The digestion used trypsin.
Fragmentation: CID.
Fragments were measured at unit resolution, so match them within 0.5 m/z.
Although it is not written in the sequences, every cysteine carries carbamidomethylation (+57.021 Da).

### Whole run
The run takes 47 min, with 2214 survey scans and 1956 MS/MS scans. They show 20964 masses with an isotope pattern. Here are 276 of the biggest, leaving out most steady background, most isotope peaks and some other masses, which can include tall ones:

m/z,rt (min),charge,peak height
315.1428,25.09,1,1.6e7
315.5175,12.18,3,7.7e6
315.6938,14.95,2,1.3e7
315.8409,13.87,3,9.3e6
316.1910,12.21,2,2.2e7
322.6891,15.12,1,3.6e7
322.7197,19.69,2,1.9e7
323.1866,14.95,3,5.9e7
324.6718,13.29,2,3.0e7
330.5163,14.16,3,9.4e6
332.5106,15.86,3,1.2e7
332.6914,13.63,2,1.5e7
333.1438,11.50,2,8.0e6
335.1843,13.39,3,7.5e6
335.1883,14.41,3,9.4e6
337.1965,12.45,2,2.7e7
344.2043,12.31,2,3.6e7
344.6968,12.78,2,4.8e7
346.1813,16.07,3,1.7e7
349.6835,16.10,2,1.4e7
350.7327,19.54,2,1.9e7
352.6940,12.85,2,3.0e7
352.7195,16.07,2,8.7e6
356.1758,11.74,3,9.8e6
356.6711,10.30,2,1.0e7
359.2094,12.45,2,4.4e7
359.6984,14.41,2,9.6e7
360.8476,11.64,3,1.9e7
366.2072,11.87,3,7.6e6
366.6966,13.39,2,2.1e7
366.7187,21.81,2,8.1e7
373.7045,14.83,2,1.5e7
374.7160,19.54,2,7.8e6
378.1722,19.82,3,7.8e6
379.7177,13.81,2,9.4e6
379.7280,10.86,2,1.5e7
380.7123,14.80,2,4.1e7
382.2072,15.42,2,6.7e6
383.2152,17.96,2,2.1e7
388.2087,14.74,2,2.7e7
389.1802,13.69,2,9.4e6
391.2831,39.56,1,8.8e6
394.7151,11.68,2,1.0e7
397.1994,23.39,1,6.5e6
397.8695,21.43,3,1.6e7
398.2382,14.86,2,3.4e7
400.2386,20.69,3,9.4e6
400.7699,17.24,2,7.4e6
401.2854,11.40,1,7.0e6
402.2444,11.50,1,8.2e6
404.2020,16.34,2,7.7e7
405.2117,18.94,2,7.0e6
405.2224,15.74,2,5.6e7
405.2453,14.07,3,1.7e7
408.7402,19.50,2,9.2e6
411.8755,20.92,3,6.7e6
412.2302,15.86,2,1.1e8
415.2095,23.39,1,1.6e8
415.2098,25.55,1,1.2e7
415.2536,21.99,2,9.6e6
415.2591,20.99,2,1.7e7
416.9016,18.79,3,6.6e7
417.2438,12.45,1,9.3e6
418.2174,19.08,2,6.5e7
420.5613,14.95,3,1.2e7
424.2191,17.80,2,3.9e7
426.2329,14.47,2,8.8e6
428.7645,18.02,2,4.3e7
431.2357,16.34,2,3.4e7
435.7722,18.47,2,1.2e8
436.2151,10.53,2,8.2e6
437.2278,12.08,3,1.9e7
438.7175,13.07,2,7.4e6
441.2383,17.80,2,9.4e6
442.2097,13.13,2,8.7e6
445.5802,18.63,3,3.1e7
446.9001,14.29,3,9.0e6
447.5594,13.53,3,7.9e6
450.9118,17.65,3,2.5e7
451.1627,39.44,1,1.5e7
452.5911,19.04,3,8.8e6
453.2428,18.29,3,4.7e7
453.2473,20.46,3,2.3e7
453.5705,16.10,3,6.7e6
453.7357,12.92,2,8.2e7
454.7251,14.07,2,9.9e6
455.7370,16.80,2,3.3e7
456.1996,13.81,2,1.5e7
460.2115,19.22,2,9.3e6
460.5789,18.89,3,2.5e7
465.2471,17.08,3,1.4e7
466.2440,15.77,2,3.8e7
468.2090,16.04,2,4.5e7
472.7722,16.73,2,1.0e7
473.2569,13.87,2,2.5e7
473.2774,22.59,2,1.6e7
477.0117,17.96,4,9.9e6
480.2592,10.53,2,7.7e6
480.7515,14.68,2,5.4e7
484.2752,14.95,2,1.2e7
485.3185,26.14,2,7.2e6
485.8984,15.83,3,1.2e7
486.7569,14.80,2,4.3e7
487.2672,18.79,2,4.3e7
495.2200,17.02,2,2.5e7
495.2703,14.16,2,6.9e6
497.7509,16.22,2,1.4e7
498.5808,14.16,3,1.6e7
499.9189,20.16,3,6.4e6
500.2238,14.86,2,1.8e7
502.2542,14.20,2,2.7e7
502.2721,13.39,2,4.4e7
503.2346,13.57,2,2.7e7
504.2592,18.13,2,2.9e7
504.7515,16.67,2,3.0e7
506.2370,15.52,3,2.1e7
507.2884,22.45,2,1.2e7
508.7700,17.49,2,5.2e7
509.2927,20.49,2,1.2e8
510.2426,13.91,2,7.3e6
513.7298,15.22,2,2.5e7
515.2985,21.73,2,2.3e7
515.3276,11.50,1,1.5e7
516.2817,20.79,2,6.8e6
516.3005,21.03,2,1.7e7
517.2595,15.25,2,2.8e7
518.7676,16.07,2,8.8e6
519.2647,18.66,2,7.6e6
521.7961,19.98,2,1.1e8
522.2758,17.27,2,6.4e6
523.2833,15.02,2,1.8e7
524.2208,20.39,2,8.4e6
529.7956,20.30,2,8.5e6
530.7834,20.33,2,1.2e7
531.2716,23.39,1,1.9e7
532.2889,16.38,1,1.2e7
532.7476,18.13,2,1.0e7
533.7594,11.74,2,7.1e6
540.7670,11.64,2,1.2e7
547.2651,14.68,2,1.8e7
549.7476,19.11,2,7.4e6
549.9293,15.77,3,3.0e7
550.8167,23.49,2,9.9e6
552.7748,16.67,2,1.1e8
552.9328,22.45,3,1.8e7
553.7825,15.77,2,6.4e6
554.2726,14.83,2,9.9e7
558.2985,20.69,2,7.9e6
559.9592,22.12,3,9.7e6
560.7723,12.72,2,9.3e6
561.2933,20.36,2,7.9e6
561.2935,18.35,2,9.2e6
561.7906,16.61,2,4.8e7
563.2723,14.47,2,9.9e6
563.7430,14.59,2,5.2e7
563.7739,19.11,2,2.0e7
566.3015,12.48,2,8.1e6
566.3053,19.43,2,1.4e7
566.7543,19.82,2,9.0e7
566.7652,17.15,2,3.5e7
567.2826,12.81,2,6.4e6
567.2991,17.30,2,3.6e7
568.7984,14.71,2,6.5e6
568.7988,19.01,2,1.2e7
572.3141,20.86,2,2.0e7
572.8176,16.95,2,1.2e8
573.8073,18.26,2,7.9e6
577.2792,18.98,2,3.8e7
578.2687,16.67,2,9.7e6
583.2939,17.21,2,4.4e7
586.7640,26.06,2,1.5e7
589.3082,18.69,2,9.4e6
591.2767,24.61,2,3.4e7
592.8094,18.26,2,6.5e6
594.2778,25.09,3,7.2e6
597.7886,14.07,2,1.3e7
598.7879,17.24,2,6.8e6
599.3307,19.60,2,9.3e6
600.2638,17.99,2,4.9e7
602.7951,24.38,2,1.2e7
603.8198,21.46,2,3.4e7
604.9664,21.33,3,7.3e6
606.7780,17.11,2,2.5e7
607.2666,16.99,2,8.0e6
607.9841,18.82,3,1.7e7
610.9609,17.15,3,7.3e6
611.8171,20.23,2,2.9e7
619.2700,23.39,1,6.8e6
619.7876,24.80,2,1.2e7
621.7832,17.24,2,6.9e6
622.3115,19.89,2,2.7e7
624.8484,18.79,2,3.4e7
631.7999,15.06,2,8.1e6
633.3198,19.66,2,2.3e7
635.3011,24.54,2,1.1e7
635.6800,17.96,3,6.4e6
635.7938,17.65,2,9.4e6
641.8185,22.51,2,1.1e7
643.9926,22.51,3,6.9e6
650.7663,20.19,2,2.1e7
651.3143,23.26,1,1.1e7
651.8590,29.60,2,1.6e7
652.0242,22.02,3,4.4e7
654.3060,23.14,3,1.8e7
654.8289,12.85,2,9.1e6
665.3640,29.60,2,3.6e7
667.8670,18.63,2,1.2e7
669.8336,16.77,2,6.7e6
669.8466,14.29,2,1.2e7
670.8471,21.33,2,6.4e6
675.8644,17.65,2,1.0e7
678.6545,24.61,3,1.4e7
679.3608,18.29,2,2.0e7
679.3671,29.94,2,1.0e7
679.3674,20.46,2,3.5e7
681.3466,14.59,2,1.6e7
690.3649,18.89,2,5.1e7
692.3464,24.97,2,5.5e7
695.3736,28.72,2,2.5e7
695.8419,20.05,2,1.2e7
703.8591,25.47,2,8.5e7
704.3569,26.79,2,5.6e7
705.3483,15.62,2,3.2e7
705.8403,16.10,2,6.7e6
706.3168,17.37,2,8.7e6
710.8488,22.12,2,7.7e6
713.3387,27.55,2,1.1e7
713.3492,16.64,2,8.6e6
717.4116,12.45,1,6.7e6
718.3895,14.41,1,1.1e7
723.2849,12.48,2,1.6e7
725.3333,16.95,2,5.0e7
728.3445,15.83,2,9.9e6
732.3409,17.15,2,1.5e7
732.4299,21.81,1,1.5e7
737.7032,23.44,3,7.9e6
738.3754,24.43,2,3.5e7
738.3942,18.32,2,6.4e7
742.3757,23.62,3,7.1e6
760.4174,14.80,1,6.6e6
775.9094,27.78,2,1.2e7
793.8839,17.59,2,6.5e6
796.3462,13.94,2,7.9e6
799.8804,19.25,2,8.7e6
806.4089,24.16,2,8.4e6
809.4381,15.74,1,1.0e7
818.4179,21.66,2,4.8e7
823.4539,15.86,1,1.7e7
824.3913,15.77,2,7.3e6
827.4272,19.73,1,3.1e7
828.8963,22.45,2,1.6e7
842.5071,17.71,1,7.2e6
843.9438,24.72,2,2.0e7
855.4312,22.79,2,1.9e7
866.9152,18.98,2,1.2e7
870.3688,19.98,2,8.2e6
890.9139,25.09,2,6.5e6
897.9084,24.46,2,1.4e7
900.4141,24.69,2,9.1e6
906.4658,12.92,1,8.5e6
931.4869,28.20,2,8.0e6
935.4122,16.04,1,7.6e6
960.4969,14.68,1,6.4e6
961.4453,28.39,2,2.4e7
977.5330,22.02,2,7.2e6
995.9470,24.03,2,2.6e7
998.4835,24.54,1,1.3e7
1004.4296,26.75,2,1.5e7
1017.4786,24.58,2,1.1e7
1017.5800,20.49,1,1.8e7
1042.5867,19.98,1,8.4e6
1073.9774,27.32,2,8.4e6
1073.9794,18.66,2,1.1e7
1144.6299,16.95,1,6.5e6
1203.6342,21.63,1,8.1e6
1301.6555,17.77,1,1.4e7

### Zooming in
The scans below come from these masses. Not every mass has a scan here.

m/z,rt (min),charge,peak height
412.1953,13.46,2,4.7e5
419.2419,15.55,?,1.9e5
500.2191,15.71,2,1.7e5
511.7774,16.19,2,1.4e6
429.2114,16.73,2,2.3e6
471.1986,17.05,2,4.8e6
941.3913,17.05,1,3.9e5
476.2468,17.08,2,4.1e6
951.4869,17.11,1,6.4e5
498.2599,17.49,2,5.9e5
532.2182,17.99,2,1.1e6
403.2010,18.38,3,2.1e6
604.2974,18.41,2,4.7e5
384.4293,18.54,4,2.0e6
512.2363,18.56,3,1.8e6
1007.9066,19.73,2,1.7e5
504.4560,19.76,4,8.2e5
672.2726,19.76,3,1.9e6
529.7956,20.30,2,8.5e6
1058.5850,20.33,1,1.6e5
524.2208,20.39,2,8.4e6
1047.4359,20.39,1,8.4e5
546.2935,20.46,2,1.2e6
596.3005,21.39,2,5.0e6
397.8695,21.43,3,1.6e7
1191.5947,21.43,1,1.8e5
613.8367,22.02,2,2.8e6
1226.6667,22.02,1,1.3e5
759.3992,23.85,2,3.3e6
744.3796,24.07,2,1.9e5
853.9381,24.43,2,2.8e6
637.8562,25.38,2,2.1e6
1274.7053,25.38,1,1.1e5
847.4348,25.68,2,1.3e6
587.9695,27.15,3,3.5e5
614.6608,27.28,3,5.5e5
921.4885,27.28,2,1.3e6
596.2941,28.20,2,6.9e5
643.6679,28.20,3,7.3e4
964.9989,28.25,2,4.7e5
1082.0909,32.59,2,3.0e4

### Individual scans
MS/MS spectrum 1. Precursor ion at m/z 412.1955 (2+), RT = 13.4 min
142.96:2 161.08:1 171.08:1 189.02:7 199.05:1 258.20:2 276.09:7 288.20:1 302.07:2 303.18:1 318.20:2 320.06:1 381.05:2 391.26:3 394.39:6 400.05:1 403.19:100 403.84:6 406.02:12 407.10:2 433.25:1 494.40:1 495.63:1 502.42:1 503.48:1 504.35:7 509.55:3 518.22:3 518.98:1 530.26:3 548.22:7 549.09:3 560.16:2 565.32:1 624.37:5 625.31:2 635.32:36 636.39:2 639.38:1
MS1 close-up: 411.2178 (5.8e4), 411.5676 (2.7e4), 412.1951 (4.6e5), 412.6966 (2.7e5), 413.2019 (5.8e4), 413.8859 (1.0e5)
Best match: STMLDEK
Estimated confidence: 0.95
Lower-ranked matches: none in contention
Peak labels:
403.19 → parent-H2O^2+
635.32 → y5
276.09 → y2
189.02 → b2
548.22 → b5
504.35 → y4
391.26 → y3
530.26 → b5-H2O
549.09 → b5 iso1
302.07 → b3-H2O
636.39 → y5 iso1

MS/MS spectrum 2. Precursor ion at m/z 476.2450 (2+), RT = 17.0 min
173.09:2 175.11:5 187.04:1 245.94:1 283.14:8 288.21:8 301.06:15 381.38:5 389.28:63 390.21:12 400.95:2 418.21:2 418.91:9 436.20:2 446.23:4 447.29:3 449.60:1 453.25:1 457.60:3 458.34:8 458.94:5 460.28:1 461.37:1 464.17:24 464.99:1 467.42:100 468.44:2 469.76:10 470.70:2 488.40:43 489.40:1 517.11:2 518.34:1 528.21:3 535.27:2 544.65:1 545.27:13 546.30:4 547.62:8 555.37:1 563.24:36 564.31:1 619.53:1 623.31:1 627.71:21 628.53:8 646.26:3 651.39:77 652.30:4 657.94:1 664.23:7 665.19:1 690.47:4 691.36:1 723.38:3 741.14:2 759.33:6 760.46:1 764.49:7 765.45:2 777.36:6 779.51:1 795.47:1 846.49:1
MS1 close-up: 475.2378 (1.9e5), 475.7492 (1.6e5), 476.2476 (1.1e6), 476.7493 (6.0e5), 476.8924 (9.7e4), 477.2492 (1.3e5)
Best match: DGQYVTLR
Estimated confidence: 0.98
Lower-ranked matches: none in contention
Peak labels:
467.42 → parent-H2O^2+
651.39 → y5
389.28 → y3
488.40 → y4
563.24 → b5
464.17 → b4
301.06 → b3
545.27 → b5-H2O
390.21 → y3 iso1
418.91 → y7^2+
288.21 → y2
283.14 → b3-H2O
664.23 → b6
759.33 → b7-H2O
777.36 → b7
175.11 → y1
446.23 → b4-H2O
652.30 → y5 iso1
646.26 → b6-H2O
535.27 → a5
436.20 → a4
760.46 → b7-H2O iso1
489.40 → y4 iso1
665.19 → b6 iso1
564.31 → b5 iso1
464.99 → b4 iso1

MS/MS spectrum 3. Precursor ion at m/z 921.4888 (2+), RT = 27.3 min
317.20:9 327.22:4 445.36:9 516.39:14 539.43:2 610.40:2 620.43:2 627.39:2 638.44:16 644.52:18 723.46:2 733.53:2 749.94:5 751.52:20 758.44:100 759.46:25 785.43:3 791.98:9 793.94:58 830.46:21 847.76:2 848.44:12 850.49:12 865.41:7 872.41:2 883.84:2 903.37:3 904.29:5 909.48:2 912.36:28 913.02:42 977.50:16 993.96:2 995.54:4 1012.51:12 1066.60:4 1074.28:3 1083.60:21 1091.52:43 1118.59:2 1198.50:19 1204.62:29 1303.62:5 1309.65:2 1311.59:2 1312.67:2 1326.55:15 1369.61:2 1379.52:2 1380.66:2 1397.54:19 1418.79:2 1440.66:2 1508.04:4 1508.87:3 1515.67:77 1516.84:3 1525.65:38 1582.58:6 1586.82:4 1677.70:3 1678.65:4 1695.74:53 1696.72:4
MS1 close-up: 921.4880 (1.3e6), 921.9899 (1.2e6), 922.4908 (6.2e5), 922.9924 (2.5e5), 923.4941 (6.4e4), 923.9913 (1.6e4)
Best match: AAIAPDVLNFADQAQGLK
Estimated confidence: 0.99
Lower-ranked matches: none in contention
Peak labels:
758.44 → y14^2+
1515.67 → y14
793.94 → y15^2+
1695.74 → b17
1091.52 → y10
1525.65 → b15
1204.62 → y11
912.36 → parent-H2O^2+
1083.60 → b11
830.46 → y8
751.52 → b8
1397.54 → b14
1198.50 → b12
644.52 → y6
977.50 → y9
638.44 → b7
1326.55 → b13
516.39 → y5
1012.51 → b10
848.44 → b9-NH3
850.49 → y16^2+
317.20 → y3
445.36 → y4
865.41 → b9
1582.58 → b16
1303.62 → y12
1586.82 → y15
1696.72 → b17 iso1
327.22 → b4
1066.60 → b11-NH3
995.54 → b10-NH3
1677.70 → b17-H2O
1516.84 → y14 iso1
733.53 → b8-H2O
1309.65 → b13-NH3
627.39 → y6-NH3
1380.66 → b14-NH3
1379.52 → b14-H2O
1369.61 → a14
620.43 → b7-H2O
1418.79 → y13
723.46 → a8
539.43 → b6
610.40 → a7

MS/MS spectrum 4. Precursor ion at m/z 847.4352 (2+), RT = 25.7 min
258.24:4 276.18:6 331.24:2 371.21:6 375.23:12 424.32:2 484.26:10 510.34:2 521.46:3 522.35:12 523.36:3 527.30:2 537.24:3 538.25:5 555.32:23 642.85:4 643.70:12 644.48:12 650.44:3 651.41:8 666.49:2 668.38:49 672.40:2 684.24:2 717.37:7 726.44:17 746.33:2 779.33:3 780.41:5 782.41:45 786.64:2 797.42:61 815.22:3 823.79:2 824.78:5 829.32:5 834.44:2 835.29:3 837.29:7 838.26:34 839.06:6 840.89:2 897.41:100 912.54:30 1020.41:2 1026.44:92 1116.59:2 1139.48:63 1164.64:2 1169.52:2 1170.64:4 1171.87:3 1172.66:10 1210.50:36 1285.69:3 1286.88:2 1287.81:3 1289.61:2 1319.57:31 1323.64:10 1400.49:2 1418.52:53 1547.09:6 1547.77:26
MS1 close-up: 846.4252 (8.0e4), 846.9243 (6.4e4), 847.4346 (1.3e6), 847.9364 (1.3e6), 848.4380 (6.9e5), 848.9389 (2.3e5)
Best match: LEQIALEDPYFVEK
Estimated confidence: 0.99
Lower-ranked matches: none in contention
Peak labels:
897.41 → y7
1026.44 → y8
1139.48 → y9
797.42 → b7
1418.52 → b12
668.38 → b6
782.41 → y6
1210.50 → y10
838.26 → parent-H2O^2+
1319.57 → b11
912.54 → b8
1547.77 → b13
555.32 → b5
726.44 → y12^2+
522.35 → y4
375.23 → y3
1172.66 → b10
484.26 → b4
1323.64 → y11
651.41 → b6-NH3
717.37 → y12-H2O^2+
276.18 → y2
371.21 → b3
538.25 → b5-NH3
780.41 → b7-NH3
650.44 → b6-H2O
779.33 → b7-H2O
537.24 → b5-H2O
523.36 → y4 iso1
527.30 → a5

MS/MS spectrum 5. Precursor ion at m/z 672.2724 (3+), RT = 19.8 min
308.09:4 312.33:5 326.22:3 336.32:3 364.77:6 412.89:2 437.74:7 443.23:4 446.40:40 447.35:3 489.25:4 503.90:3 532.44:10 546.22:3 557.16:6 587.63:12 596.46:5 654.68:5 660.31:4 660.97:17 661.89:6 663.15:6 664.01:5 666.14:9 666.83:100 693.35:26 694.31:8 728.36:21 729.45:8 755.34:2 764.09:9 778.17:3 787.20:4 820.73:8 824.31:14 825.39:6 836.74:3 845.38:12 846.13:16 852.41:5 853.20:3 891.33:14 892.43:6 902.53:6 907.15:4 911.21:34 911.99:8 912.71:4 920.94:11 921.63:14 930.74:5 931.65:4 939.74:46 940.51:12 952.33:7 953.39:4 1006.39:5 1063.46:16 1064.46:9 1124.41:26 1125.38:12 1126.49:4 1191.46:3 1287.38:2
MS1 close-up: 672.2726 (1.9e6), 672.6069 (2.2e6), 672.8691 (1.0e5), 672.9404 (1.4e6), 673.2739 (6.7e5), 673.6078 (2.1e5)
Best match: HGMYGFMQGDYGNNMHR
Estimated confidence: 0.99
Lower-ranked matches: none in contention
Peak labels:
939.74 → y16^2+
446.40 → y7^2+
911.21 → y15^2+
1124.41 → b10
693.35 → b6
728.36 → y6
1063.46 → y9
891.33 → y7
824.31 → b7
1125.38 → b10 iso1
845.38 → y14^2+
920.94 → b16^2+
532.44 → y9^2+
764.09 → y13^2+
1064.46 → y9 iso1
729.45 → y6 iso1
694.31 → b6 iso1
952.33 → b8
825.39 → b7 iso1
892.43 → y7 iso1
364.77 → y6^2+
1006.39 → y8
852.41 → b15^2+
312.33 → y2
596.46 → y10^2+
308.09 → b3-H2O
443.23 → y3
489.25 → b4
953.39 → b8 iso1
1191.46 → y10
546.22 → b5
326.22 → b3
1287.38 → b11

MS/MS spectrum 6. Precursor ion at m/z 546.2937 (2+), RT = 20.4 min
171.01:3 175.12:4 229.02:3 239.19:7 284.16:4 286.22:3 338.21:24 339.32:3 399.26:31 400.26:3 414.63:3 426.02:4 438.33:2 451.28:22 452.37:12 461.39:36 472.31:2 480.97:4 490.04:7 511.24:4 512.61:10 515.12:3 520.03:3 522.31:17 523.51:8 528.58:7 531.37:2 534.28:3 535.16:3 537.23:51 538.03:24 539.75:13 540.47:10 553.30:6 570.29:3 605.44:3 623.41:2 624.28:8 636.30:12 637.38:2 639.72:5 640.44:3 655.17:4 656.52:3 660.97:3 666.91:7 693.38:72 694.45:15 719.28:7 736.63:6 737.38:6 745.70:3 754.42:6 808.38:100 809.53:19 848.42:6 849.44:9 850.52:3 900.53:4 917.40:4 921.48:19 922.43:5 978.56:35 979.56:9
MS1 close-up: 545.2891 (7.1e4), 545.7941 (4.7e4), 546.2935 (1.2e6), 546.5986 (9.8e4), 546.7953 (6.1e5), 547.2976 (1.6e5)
Best match: IGIDGNALYR
Estimated confidence: 0.99
Lower-ranked matches: none in contention
Peak labels:
808.38 → y7
693.38 → y6
537.23 → parent-H2O^2+
461.39 → y8^2+
978.56 → y9
399.26 → b4
338.21 → y2
451.28 → y3
921.48 → y8
809.53 → y7 iso1
522.31 → y4
694.45 → y6 iso1
636.30 → y5
979.56 → y9 iso1
624.28 → b7-NH3
553.30 → b6-NH3
737.38 → b8-NH3
754.42 → b8
922.43 → y8 iso1
917.40 → b9
900.53 → b9-NH3
284.16 → b3
175.12 → y1
400.26 → b4 iso1
570.29 → b6
438.33 → b5-H2O
623.41 → b7-H2O
637.38 → y5 iso1

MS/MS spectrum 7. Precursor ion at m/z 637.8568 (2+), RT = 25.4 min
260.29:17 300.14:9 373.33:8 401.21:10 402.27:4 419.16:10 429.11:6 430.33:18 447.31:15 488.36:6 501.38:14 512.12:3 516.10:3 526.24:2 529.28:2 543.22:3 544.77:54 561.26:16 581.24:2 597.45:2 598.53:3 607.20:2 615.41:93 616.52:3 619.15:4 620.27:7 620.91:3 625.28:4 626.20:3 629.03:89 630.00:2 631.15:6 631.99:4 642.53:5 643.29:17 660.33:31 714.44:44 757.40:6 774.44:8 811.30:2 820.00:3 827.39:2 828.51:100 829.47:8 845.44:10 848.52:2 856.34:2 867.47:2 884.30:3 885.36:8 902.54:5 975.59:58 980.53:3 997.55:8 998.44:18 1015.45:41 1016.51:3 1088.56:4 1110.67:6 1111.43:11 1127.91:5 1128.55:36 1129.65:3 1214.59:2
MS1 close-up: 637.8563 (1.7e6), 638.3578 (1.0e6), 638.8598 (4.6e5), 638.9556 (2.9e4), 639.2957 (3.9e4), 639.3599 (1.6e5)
Best match: ADLFNVNAGIIK
Estimated confidence: 0.99
Lower-ranked matches: none in contention
Peak labels:
828.51 → y8
615.41 → y6
629.03 → parent-H2O^2+
975.59 → y9
544.77 → y10^2+
714.44 → y7
1015.45 → b10
1128.55 → b11
660.33 → b6
998.44 → b10-NH3
430.33 → y4
643.29 → b6-NH3
260.29 → y2
561.26 → b5
447.31 → b4
501.38 → y5
845.44 → b8
419.16 → a4
300.14 → b3
774.44 → b7
829.47 → y8 iso1
997.55 → b10-H2O
373.33 → y3
885.36 → b9-NH3
488.36 → y9^2+
757.40 → b7-NH3
1110.67 → b11-H2O
902.54 → b9
1129.65 → b11 iso1
1016.51 → b10 iso1
616.52 → y6 iso1
543.22 → b5-H2O
597.45 → y6-H2O
827.39 → b8-H2O

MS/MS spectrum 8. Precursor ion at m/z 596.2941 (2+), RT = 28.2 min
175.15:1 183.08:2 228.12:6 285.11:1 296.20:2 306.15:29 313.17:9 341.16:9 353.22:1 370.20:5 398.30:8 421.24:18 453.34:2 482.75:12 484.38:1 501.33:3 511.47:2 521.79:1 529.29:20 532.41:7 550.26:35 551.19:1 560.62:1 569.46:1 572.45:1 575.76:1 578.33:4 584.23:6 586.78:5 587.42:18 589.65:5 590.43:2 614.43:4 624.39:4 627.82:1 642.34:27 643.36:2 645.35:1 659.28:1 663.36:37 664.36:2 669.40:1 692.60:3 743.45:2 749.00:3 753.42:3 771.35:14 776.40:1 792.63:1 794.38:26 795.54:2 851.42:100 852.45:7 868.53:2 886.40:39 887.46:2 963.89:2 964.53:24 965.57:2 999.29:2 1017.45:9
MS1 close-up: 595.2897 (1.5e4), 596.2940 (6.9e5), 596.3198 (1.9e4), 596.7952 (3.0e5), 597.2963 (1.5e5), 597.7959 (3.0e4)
Best match: AGVLGMLEDMR
Estimated confidence: 0.99
Lower-ranked matches: none in contention
Peak labels:
851.42 → y7
886.40 → b9
663.36 → y5
550.26 → y4
306.15 → y2
642.34 → b7
794.38 → y6
964.53 → y8
529.29 → b6
587.42 → parent-H2O^2+
421.24 → y3
771.35 → b8
482.75 → y8^2+
313.17 → a4
341.16 → b4
1017.45 → b10
398.30 → b5
852.45 → y7 iso1
228.12 → b3
370.20 → a5
624.39 → b7-H2O
614.43 → a7
753.42 → b8-H2O
501.33 → a6
795.54 → y6 iso1
965.57 → y8 iso1
887.46 → b9 iso1
643.36 → b7 iso1
664.36 → y5 iso1
175.15 → y1
551.19 → y4 iso1

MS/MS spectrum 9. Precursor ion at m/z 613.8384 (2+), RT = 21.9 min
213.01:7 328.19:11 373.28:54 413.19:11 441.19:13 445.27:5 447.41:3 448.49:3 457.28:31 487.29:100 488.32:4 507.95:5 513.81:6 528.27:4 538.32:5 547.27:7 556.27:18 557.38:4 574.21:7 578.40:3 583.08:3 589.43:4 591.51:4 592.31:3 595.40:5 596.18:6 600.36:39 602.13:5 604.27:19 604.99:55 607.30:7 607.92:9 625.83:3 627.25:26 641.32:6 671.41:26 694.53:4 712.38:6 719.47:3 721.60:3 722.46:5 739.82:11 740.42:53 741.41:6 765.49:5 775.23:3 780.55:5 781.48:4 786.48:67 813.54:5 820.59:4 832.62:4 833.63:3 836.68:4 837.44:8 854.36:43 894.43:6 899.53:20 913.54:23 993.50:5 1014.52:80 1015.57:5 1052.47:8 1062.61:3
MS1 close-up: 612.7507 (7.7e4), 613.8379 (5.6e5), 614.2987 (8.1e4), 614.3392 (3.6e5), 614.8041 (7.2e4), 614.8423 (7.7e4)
Best match: LVDIDAINPTR
Estimated confidence: 0.99
Lower-ranked matches: none in contention
Peak labels:
487.29 → y4
1014.52 → y9
786.48 → y7
604.99 → parent-H2O^2+
373.28 → y3
740.42 → b7
854.36 → b8
600.36 → y5
627.25 → b6
671.41 → y6
899.53 → y8
556.27 → b5
441.19 → b4
328.19 → b3
413.19 → a4
1052.47 → b10
837.44 → b8-NH3
741.41 → b7 iso1
712.38 → a7
722.46 → b7-H2O
1015.57 → y9 iso1
538.32 → b5-H2O
488.32 → y4 iso1
528.27 → a5

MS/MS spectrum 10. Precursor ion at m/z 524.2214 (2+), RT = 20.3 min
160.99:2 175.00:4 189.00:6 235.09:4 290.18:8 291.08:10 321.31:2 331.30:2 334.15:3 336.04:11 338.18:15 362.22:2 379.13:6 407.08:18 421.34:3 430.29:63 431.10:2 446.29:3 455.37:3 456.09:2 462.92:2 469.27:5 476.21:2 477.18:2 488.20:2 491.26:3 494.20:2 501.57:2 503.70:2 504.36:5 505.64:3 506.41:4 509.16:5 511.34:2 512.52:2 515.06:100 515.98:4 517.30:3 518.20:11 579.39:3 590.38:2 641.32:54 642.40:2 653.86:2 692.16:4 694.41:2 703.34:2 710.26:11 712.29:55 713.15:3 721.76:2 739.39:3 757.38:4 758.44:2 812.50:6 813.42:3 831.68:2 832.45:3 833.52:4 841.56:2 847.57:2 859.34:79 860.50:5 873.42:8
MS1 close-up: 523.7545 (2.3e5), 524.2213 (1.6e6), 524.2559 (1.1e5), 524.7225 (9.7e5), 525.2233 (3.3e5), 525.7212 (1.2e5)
Best match: GMFADGMYR
Estimated confidence: 0.99
Lower-ranked matches: none in contention
Peak labels:
515.06 → parent-H2O^2+
859.34 → y7
430.29 → y7^2+
712.29 → y6
641.32 → y5
407.08 → b4
338.18 → y2
336.04 → b3
710.26 → b7
873.42 → b8
189.00 → b2
860.50 → y7 iso1
469.27 → y3
509.16 → y4-NH3
175.00 → y1
692.16 → b7-H2O
579.39 → b6
713.15 → y6 iso1
494.20 → a5
160.99 → a2
642.40 → y5 iso1

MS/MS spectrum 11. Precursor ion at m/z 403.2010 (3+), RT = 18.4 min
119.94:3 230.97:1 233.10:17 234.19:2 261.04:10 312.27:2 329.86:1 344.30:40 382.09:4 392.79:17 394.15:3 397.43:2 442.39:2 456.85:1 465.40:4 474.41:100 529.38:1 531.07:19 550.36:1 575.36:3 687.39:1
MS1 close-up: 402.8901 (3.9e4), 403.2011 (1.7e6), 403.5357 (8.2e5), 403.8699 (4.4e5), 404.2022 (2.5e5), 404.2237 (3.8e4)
Best match: FLYPHDM(+15.99)LR
Estimated confidence: 0.99
Lower-ranked matches: none in contention
Peak labels:
474.41 → y7^2+
344.30 → y5^2+
531.07 → y8^2+
233.10 → a2
392.79 → y6^2+
261.04 → b2 or b4^2+
465.40 → y7-H2O^2+
550.36 → y4
687.39 → y5

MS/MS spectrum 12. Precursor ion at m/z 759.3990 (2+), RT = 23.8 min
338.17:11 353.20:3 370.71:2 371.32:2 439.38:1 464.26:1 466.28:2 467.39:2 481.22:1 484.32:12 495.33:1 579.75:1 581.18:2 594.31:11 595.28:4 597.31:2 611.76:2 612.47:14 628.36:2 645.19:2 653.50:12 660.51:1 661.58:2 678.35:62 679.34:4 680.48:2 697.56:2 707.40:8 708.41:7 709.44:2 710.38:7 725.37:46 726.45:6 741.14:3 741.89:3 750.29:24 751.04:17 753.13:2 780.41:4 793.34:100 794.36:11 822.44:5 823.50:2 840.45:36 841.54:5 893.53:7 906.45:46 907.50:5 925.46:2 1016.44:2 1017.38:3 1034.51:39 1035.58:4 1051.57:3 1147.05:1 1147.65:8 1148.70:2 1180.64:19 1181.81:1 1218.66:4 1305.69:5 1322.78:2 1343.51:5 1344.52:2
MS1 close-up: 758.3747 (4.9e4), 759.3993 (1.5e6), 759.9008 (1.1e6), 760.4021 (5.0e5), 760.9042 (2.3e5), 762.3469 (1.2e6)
Best match: VLSALQLDPNEYR
Estimated confidence: 0.99
Lower-ranked matches: none in contention
Peak labels:
793.34 → y6
678.35 → y5
725.37 → b7
906.45 → y7
1034.51 → y8
840.45 → b8
750.29 → parent-H2O^2+
1180.64 → b11
612.47 → b6
484.32 → b5
653.50 → y11^2+
794.36 → y6 iso1
594.31 → b6-H2O
338.17 → y2
1147.65 → y9
707.40 → b7-H2O
726.45 → b7 iso1
907.50 → y7 iso1
1305.69 → y11
822.44 → b8-H2O
841.54 → b8 iso1
1218.66 → y10
679.34 → y5 iso1
1035.58 → y8 iso1
1051.57 → b10
353.20 → b4-H2O
1017.38 → y8-NH3
466.28 → b5-H2O
371.32 → b4
697.56 → a7
1148.70 → y9 iso1
1181.81 → b11 iso1

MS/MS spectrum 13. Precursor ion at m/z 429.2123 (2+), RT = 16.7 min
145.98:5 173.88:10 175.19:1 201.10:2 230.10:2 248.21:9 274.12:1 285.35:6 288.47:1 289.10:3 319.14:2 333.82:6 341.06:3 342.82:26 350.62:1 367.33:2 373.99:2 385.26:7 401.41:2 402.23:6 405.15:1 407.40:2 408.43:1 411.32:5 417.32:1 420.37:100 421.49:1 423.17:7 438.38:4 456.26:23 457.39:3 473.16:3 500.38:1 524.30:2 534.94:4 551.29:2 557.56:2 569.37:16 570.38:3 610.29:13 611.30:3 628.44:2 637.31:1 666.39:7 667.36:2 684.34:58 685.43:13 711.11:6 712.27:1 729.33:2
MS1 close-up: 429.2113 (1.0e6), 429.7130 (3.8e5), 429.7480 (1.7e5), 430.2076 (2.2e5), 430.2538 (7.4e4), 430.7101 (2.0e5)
Best match: KCGTYTK
Estimated confidence: 0.95
Lower-ranked matches: none in contention
Peak labels:
420.37 → parent-H2O^2+
569.37 → y5
610.29 → b5
248.21 → y2
285.35 → y5^2+
411.32 → y3
289.10 → b2
611.30 → b5 iso1
570.38 → y5 iso1
729.33 → y6

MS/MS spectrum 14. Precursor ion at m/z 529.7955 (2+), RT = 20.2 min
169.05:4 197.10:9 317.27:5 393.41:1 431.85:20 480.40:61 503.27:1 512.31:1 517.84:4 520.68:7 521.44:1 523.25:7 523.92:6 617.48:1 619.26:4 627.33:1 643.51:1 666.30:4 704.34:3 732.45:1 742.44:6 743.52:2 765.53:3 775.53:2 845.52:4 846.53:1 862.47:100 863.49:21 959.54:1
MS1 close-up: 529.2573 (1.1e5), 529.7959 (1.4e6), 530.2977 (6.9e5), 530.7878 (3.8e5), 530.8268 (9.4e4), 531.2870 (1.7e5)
Best match: VPPVYADLGK
Estimated confidence: 0.99
Lower-ranked matches: none in contention
Peak labels:
862.47 → y8
480.40 → y9^2+
863.49 → y8 iso1
431.85 → y8^2+
197.10 → b2
520.68 → parent-H2O^2+
742.44 → b7
317.27 → y3
845.52 → y8-NH3
169.05 → a2
666.30 → y6
765.53 → y7
743.52 → b7 iso1
627.33 → b6
846.53 → y8-NH3 iso1

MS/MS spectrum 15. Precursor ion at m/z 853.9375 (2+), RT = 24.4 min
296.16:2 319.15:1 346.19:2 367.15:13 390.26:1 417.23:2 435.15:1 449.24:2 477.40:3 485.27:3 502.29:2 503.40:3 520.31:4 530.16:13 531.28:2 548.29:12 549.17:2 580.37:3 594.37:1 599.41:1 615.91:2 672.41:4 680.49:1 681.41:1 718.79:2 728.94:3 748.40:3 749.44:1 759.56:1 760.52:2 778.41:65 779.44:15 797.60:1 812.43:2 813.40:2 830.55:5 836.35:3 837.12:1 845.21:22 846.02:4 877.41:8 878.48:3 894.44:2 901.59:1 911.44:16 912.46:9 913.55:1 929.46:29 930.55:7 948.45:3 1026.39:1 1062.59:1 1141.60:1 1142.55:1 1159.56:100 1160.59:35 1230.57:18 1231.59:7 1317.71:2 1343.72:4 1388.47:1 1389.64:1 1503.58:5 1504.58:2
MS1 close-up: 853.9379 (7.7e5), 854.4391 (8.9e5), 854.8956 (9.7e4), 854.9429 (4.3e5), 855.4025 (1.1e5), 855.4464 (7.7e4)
Best match: YSILAPNAVPSGFADGK
Estimated confidence: 0.99
Lower-ranked matches: none in contention
Peak labels:
1159.56 → y12
778.41 → y8
1160.59 → y12 iso1
929.46 → b9
845.21 → parent-H2O^2+
1230.57 → y13
911.44 → b9-H2O
779.44 → y8 iso1
530.16 → b5-H2O
548.29 → b5
877.41 → y9
1231.59 → y13 iso1
1503.58 → b15
830.55 → b8
1343.72 → y14
672.41 → y14^2+
948.45 → y10
477.40 → b4
580.37 → y12^2+
728.94 → y15^2+
878.48 → y9 iso1
1504.58 → b15 iso1
812.43 → b8-H2O
531.28 → b5-H2O iso1
1317.71 → b13
549.17 → b5 iso1
319.15 → y3

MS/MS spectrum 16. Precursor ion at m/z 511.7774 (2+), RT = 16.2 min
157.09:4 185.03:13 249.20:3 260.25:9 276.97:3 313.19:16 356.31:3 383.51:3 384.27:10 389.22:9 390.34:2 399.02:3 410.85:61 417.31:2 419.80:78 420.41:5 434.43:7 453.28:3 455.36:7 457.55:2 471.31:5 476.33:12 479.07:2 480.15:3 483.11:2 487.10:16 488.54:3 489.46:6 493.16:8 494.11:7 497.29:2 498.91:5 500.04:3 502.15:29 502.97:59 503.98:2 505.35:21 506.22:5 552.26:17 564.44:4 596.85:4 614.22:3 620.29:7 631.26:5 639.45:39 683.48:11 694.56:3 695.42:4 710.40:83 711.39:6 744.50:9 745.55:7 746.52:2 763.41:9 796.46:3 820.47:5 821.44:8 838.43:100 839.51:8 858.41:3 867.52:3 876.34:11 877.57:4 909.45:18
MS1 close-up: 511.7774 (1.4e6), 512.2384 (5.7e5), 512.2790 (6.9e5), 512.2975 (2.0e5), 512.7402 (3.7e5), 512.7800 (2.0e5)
Best match: IAQASYELK
Estimated confidence: 0.99
Lower-ranked matches: none in contention
Peak labels:
838.43 → y7
710.40 → y6
419.80 → y7^2+
410.85 → y7-H2O^2+
502.97 → parent-H2O^2+
639.45 → y5
909.45 → y8
552.26 → y4
313.19 → b3
185.03 → b2
876.34 → b8
384.27 → b4
763.41 → b7
389.22 → y3
260.25 → y2
839.51 → y7 iso1
821.44 → y7-NH3
711.39 → y6 iso1
471.31 → b5
820.47 → y7-H2O
157.09 → a2
453.28 → b5-H2O
858.41 → b8-H2O
390.34 → y3 iso1

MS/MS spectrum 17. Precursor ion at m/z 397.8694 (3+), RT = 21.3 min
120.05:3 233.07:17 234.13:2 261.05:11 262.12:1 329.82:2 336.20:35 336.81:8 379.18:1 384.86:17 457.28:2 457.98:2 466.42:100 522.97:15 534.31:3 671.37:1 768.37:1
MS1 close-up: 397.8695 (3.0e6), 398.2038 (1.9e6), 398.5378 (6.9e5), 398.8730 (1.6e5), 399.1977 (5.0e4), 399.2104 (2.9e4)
Relative to scan 11, the neutral mass is about 15.99 Da lighter. Moved by the same mass, divided by the ion's charge: scan 11's y4 to 534.31, y5 to 671.37, y5^2+ to 336.20, y6^2+ to 384.86, y7^2+ to 466.42.
Best match: FLYPHDMLR
Estimated confidence: 0.99
Lower-ranked matches: none in contention
Peak labels:
466.42 → y7^2+
336.20 → y5^2+
233.07 → a2
384.86 → y6^2+
522.97 → y8^2+
261.05 → b2 or b4^2+
534.31 → y4
457.28 → y7-H2O^2+
768.37 → y6
671.37 → y5

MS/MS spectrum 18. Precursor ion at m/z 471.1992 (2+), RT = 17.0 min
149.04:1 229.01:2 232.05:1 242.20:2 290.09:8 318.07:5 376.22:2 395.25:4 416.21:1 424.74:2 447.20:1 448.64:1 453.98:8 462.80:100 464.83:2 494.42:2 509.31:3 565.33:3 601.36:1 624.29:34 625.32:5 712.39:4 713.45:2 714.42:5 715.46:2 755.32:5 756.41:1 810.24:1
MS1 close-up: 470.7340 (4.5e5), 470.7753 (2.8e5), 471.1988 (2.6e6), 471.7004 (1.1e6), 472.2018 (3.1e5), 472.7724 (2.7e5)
Best match: WMDNYGR
Estimated confidence: 0.99
Lower-ranked matches: none in contention
Peak labels:
624.29 → y5
290.09 → a2
318.07 → b2
755.32 → y6
625.32 → y5 iso1
395.25 → y3
509.31 → y4
756.41 → y6 iso1

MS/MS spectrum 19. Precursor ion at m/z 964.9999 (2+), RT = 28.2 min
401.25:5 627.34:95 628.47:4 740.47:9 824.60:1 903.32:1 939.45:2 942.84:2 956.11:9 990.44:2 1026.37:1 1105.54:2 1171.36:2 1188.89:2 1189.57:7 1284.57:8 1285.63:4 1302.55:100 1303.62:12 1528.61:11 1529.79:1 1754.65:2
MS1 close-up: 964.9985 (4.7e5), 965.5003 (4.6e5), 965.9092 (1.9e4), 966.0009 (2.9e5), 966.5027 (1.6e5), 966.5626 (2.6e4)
Best match: IVELANALDSYIPEPER
Estimated confidence: 0.90
Lower-ranked matches: none in contention
Peak labels:
1302.55 → b12
627.34 → y5
1303.62 → b12 iso1
1528.61 → b14
956.11 → parent-H2O^2+
740.47 → y6
1284.57 → b12-H2O
1189.57 → b11
401.25 → y3
628.47 → y5 iso1
990.44 → y8
1171.36 → b11-H2O
1105.54 → y9
939.45 → b9
903.32 → y7
824.60 → b8
1529.79 → b14 iso1
1026.37 → b10

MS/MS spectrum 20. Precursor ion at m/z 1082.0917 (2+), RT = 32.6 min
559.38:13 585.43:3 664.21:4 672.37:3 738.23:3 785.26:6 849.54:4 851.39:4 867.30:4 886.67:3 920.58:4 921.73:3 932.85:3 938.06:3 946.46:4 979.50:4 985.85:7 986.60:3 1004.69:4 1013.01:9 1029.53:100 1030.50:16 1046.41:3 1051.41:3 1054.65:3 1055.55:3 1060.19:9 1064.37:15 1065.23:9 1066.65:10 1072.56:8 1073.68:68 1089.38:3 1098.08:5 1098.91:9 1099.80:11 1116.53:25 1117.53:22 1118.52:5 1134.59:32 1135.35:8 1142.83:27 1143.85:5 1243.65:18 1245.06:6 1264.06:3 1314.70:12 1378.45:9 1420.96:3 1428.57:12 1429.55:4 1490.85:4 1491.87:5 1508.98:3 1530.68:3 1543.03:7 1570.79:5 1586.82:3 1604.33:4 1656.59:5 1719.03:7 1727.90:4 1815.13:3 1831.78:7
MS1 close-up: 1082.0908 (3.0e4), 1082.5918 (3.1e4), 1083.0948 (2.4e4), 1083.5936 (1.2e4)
Best match: TSTFALNNATLPFIINLANK
Estimated confidence: 0.99
Lower-ranked matches: none in contention
Peak labels:
1029.53 → y9
1134.59 → b11
1142.83 → y10
1116.53 → b11-H2O
1243.65 → y11
1030.50 → y9 iso1
559.38 → y5
1314.70 → y12
1428.57 → y13
1378.45 → b13
1719.03 → b16
1831.78 → b17
785.26 → y7
1143.85 → y10 iso1
1491.87 → b14
1429.55 → y13 iso1
1586.82 → b15-H2O
672.37 → y6

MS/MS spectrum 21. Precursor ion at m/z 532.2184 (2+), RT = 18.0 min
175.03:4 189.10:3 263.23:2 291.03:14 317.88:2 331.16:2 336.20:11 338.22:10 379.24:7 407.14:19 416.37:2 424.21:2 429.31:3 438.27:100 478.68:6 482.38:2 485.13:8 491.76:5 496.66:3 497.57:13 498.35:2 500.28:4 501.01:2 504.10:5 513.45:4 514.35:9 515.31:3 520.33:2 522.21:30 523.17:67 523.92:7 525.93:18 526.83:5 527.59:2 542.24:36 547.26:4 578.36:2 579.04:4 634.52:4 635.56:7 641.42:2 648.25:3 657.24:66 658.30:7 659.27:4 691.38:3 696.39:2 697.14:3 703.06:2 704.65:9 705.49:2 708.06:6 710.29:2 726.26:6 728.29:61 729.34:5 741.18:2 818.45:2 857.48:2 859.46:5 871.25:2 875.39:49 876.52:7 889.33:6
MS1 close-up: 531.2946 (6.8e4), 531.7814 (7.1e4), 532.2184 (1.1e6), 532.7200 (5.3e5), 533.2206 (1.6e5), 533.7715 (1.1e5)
Relative to scan 10, this peptide measures about 15.99 Da heavier. Shared peaks include that scan's b2, b3, b4, y1 and y2. Moved by the same mass: scan 10's b7 to 726.26, b8 to 889.33, y3 to 485.13, y5 to 657.24, y6 to 728.29.
Best match: GMFADGM(+15.99)YR
Estimated confidence: 0.99
Lower-ranked matches: none in contention
Peak labels:
438.27 → y7^2+
523.17 → parent-H2O^2+
657.24 → y5
728.29 → y6
875.39 → y7
542.24 → y4
522.21 → b5
407.14 → b4
336.20 → b3
338.22 → y2
485.13 → y3
658.30 → y5 iso1
876.52 → y7 iso1
726.26 → b7
889.33 → b8
729.34 → y6 iso1
175.03 → y1
189.10 → b2
710.29 → y6-H2O
871.25 → b8-H2O

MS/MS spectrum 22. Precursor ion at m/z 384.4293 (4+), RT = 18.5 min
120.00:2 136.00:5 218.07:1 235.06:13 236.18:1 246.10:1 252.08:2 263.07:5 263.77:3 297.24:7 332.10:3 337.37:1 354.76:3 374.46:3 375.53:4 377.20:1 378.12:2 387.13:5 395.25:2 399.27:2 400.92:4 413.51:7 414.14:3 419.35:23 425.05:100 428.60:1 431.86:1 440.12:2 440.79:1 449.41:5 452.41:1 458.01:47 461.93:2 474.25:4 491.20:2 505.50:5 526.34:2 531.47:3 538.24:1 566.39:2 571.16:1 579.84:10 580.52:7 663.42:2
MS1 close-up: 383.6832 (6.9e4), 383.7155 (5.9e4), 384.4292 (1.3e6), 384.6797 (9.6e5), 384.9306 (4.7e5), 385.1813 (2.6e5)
Best match: YVNPFNHHMYGR
Estimated confidence: 0.99
Lower-ranked matches: none in contention
Peak labels:
425.05 → y10^3+
458.01 → y7^2+ or y11^3+
419.35 → y10-NH3^3+
235.06 → a2
579.84 → y9^2+
505.50 → b8^2+
263.07 → b2
474.25 → b4
400.92 → y6^2+
263.77 → y4^2+
531.47 → y8^2+
526.34 → y4
395.25 → y3
120.00 → Imm-F
663.42 → y5

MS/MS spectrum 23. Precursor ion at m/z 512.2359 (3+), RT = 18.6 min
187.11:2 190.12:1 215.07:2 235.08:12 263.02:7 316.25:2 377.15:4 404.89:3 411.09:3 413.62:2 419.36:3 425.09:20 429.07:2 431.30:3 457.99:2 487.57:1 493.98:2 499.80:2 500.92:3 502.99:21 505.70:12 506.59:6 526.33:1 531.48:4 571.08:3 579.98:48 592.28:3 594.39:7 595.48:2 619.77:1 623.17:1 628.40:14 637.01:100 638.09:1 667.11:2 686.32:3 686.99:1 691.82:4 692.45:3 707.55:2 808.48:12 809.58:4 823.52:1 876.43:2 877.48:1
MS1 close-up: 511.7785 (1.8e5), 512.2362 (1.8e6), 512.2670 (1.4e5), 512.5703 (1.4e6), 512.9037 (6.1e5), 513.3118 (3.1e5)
Same neutral mass as scan 22, in a different charge state and at about the same time. Recurring here: that scan's b2, b8^2+, y8^2+, y9^2+ and y10^3+.
Best match: YVNPFNHHMYGR
Estimated confidence: 0.99
Lower-ranked matches: none in contention
Peak labels:
637.01 → y10^2+
579.98 → y9^2+
425.09 → y10^3+
628.40 → y10-NH3^2+
235.08 → a2
505.70 → b8^2+
263.02 → b2
531.48 → y8^2+
686.32 → y11^2+
215.07 → y2-NH3

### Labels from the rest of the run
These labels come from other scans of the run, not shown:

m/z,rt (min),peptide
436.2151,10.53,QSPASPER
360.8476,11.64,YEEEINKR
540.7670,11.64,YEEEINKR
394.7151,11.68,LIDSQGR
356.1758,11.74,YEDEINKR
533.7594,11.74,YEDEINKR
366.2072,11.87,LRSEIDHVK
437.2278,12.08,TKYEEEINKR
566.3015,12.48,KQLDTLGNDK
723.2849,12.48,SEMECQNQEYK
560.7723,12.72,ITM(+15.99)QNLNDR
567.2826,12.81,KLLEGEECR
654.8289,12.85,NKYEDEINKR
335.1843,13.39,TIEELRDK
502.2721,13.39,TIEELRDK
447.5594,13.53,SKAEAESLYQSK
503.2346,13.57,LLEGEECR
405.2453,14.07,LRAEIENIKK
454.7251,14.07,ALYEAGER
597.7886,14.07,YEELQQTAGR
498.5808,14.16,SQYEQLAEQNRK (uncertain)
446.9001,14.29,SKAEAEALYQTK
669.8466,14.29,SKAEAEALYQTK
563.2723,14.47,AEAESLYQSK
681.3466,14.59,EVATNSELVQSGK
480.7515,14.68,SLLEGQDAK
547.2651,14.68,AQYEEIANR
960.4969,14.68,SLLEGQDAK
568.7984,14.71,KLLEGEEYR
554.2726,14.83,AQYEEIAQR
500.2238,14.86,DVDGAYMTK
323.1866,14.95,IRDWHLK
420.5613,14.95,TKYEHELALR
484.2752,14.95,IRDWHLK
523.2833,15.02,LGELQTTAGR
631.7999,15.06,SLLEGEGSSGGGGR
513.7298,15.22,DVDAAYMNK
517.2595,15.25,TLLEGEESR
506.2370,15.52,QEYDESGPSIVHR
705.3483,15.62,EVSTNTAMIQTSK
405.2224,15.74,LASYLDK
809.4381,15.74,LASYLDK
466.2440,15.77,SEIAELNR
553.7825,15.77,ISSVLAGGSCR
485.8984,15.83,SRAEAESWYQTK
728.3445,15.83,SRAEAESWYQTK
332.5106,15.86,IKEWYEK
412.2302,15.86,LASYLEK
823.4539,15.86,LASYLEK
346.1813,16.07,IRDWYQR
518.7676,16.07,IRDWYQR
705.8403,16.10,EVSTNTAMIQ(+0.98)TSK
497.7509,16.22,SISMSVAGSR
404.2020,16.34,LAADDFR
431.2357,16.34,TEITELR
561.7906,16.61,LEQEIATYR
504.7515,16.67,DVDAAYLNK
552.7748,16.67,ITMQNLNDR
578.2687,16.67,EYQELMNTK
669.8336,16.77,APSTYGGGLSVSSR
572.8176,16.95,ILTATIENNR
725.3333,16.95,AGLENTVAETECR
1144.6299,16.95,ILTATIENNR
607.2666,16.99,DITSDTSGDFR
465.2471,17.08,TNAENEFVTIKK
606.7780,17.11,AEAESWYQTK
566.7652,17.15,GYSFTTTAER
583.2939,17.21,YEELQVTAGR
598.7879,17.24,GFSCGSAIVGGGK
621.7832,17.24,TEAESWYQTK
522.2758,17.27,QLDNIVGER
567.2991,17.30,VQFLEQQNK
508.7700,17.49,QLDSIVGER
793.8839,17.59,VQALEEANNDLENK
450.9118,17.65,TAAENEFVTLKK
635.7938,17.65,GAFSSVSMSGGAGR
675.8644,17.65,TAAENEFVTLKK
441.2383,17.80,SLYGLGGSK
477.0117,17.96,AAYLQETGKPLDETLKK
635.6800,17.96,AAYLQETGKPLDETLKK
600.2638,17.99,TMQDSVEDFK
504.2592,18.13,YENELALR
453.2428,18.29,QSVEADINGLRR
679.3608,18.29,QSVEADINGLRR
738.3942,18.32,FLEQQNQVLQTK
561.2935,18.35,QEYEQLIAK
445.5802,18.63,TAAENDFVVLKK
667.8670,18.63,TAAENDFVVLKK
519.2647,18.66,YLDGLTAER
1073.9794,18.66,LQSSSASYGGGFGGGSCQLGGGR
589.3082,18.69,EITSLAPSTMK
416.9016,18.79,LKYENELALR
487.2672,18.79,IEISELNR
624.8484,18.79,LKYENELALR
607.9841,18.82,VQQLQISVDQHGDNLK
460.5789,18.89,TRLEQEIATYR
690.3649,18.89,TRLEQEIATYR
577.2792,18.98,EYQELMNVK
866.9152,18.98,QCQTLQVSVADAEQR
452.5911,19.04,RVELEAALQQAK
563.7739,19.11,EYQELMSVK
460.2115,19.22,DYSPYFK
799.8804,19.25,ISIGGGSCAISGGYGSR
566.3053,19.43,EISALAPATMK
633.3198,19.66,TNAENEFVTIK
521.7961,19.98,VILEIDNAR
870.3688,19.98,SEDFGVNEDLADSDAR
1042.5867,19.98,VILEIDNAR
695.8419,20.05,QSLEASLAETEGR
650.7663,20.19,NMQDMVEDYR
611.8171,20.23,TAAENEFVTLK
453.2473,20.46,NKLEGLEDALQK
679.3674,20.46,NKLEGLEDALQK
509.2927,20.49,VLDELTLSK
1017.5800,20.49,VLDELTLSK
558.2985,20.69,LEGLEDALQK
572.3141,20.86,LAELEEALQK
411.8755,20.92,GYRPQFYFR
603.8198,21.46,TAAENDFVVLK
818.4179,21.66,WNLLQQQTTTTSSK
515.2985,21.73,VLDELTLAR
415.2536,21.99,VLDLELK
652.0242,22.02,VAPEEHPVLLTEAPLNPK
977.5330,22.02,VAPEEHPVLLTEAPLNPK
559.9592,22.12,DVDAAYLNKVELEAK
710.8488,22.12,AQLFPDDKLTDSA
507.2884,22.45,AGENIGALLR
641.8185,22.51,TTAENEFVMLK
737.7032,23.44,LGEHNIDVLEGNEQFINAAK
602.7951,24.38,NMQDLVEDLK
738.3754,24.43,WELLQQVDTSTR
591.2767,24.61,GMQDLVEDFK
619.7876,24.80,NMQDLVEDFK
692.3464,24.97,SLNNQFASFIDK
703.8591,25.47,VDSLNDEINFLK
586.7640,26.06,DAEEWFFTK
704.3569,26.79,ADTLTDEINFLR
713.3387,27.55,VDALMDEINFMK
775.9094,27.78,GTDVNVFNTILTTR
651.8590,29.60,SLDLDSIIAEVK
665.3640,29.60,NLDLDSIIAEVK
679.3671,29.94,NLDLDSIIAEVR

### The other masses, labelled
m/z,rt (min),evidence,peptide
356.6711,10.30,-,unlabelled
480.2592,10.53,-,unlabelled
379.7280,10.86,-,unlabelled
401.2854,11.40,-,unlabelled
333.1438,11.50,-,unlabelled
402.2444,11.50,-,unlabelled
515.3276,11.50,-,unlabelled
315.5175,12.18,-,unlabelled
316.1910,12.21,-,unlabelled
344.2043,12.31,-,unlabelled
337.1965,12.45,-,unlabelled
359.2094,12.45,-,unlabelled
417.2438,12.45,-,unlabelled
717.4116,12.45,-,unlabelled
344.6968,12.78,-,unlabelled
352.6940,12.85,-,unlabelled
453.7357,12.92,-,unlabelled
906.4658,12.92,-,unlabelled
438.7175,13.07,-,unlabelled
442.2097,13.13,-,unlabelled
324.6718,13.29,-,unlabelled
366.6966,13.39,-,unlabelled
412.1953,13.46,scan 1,STMLDEK
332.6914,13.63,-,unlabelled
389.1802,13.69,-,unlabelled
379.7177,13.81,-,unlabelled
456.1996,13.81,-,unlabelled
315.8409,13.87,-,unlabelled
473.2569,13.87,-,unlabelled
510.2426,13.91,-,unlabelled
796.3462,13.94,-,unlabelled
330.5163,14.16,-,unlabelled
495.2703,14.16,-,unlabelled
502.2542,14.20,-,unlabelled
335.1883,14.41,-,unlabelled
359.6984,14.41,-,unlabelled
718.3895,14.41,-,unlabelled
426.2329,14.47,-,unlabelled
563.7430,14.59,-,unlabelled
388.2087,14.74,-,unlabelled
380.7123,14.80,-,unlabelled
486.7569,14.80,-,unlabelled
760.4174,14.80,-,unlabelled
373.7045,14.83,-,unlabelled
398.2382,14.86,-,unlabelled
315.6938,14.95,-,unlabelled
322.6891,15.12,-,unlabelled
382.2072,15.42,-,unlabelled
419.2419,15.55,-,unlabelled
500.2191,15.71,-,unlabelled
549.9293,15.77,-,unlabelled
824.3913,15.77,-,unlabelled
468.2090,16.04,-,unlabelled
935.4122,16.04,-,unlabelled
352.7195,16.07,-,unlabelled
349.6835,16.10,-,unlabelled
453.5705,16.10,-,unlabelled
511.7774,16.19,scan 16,IAQASYELK
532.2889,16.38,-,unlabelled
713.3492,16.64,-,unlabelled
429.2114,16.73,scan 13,KCGTYTK
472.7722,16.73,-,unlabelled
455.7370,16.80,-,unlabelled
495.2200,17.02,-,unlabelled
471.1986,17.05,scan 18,WMDNYGR
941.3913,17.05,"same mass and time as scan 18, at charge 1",WMDNYGR
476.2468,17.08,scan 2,DGQYVTLR
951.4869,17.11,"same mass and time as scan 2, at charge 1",DGQYVTLR
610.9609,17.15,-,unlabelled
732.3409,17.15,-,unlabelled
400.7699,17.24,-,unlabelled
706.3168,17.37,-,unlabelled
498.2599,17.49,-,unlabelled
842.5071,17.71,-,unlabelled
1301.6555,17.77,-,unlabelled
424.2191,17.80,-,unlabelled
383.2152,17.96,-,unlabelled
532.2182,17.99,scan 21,GMFADGM(+15.99)YR
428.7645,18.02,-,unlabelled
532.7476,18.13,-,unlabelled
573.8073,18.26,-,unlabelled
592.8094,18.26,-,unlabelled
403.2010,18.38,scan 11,FLYPHDM(+15.99)LR
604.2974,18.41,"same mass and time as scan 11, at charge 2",FLYPHDM(+15.99)LR
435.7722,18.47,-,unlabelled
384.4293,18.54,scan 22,YVNPFNHHMYGR
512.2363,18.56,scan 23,YVNPFNHHMYGR
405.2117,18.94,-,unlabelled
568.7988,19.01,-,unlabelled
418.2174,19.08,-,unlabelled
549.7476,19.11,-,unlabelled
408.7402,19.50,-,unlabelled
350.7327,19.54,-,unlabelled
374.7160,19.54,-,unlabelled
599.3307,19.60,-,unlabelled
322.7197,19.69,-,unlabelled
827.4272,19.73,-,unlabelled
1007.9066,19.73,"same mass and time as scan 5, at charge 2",HGMYGFMQGDYGNNMHR
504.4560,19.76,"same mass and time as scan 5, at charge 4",HGMYGFMQGDYGNNMHR
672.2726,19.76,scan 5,HGMYGFMQGDYGNNMHR
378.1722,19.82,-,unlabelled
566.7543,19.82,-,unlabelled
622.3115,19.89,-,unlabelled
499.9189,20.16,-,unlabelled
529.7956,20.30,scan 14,VPPVYADLGK
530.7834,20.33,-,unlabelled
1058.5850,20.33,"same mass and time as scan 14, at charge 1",VPPVYADLGK
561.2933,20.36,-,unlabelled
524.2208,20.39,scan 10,GMFADGMYR
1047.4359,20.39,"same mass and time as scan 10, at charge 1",GMFADGMYR
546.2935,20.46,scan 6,IGIDGNALYR
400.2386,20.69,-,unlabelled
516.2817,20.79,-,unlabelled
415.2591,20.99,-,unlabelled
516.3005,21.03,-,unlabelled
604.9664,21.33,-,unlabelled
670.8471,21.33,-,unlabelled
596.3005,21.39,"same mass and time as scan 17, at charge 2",FLYPHDMLR
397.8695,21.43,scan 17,FLYPHDMLR
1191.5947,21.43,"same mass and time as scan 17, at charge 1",FLYPHDMLR
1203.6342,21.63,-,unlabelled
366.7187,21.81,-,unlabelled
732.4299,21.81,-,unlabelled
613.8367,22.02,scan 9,LVDIDAINPTR
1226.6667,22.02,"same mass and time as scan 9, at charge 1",LVDIDAINPTR
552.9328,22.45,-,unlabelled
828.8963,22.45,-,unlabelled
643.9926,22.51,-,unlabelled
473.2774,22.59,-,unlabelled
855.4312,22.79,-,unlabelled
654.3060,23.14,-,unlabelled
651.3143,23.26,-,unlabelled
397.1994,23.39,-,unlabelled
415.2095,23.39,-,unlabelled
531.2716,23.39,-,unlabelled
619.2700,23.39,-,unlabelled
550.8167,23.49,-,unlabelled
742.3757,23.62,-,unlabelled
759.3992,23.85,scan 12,VLSALQLDPNEYR
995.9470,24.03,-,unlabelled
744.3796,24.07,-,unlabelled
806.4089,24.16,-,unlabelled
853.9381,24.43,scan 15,YSILAPNAVPSGFADGK
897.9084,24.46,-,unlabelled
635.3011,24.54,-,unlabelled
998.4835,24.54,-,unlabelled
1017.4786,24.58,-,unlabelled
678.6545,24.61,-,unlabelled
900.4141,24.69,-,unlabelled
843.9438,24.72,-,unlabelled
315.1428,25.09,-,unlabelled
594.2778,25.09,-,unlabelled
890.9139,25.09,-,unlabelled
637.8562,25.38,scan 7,ADLFNVNAGIIK
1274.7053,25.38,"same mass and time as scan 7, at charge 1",ADLFNVNAGIIK
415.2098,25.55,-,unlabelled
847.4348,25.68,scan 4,LEQIALEDPYFVEK
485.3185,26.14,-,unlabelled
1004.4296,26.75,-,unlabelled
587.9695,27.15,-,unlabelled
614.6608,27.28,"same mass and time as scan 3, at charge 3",AAIAPDVLNFADQAQGLK
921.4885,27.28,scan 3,AAIAPDVLNFADQAQGLK
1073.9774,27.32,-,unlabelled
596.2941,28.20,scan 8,AGVLGMLEDMR
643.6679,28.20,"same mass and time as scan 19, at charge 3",IVELANALDSYIPEPER
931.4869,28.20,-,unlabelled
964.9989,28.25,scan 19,IVELANALDSYIPEPER
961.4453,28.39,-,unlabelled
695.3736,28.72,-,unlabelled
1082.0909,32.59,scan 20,TSTFALNNATLPFIINLANK
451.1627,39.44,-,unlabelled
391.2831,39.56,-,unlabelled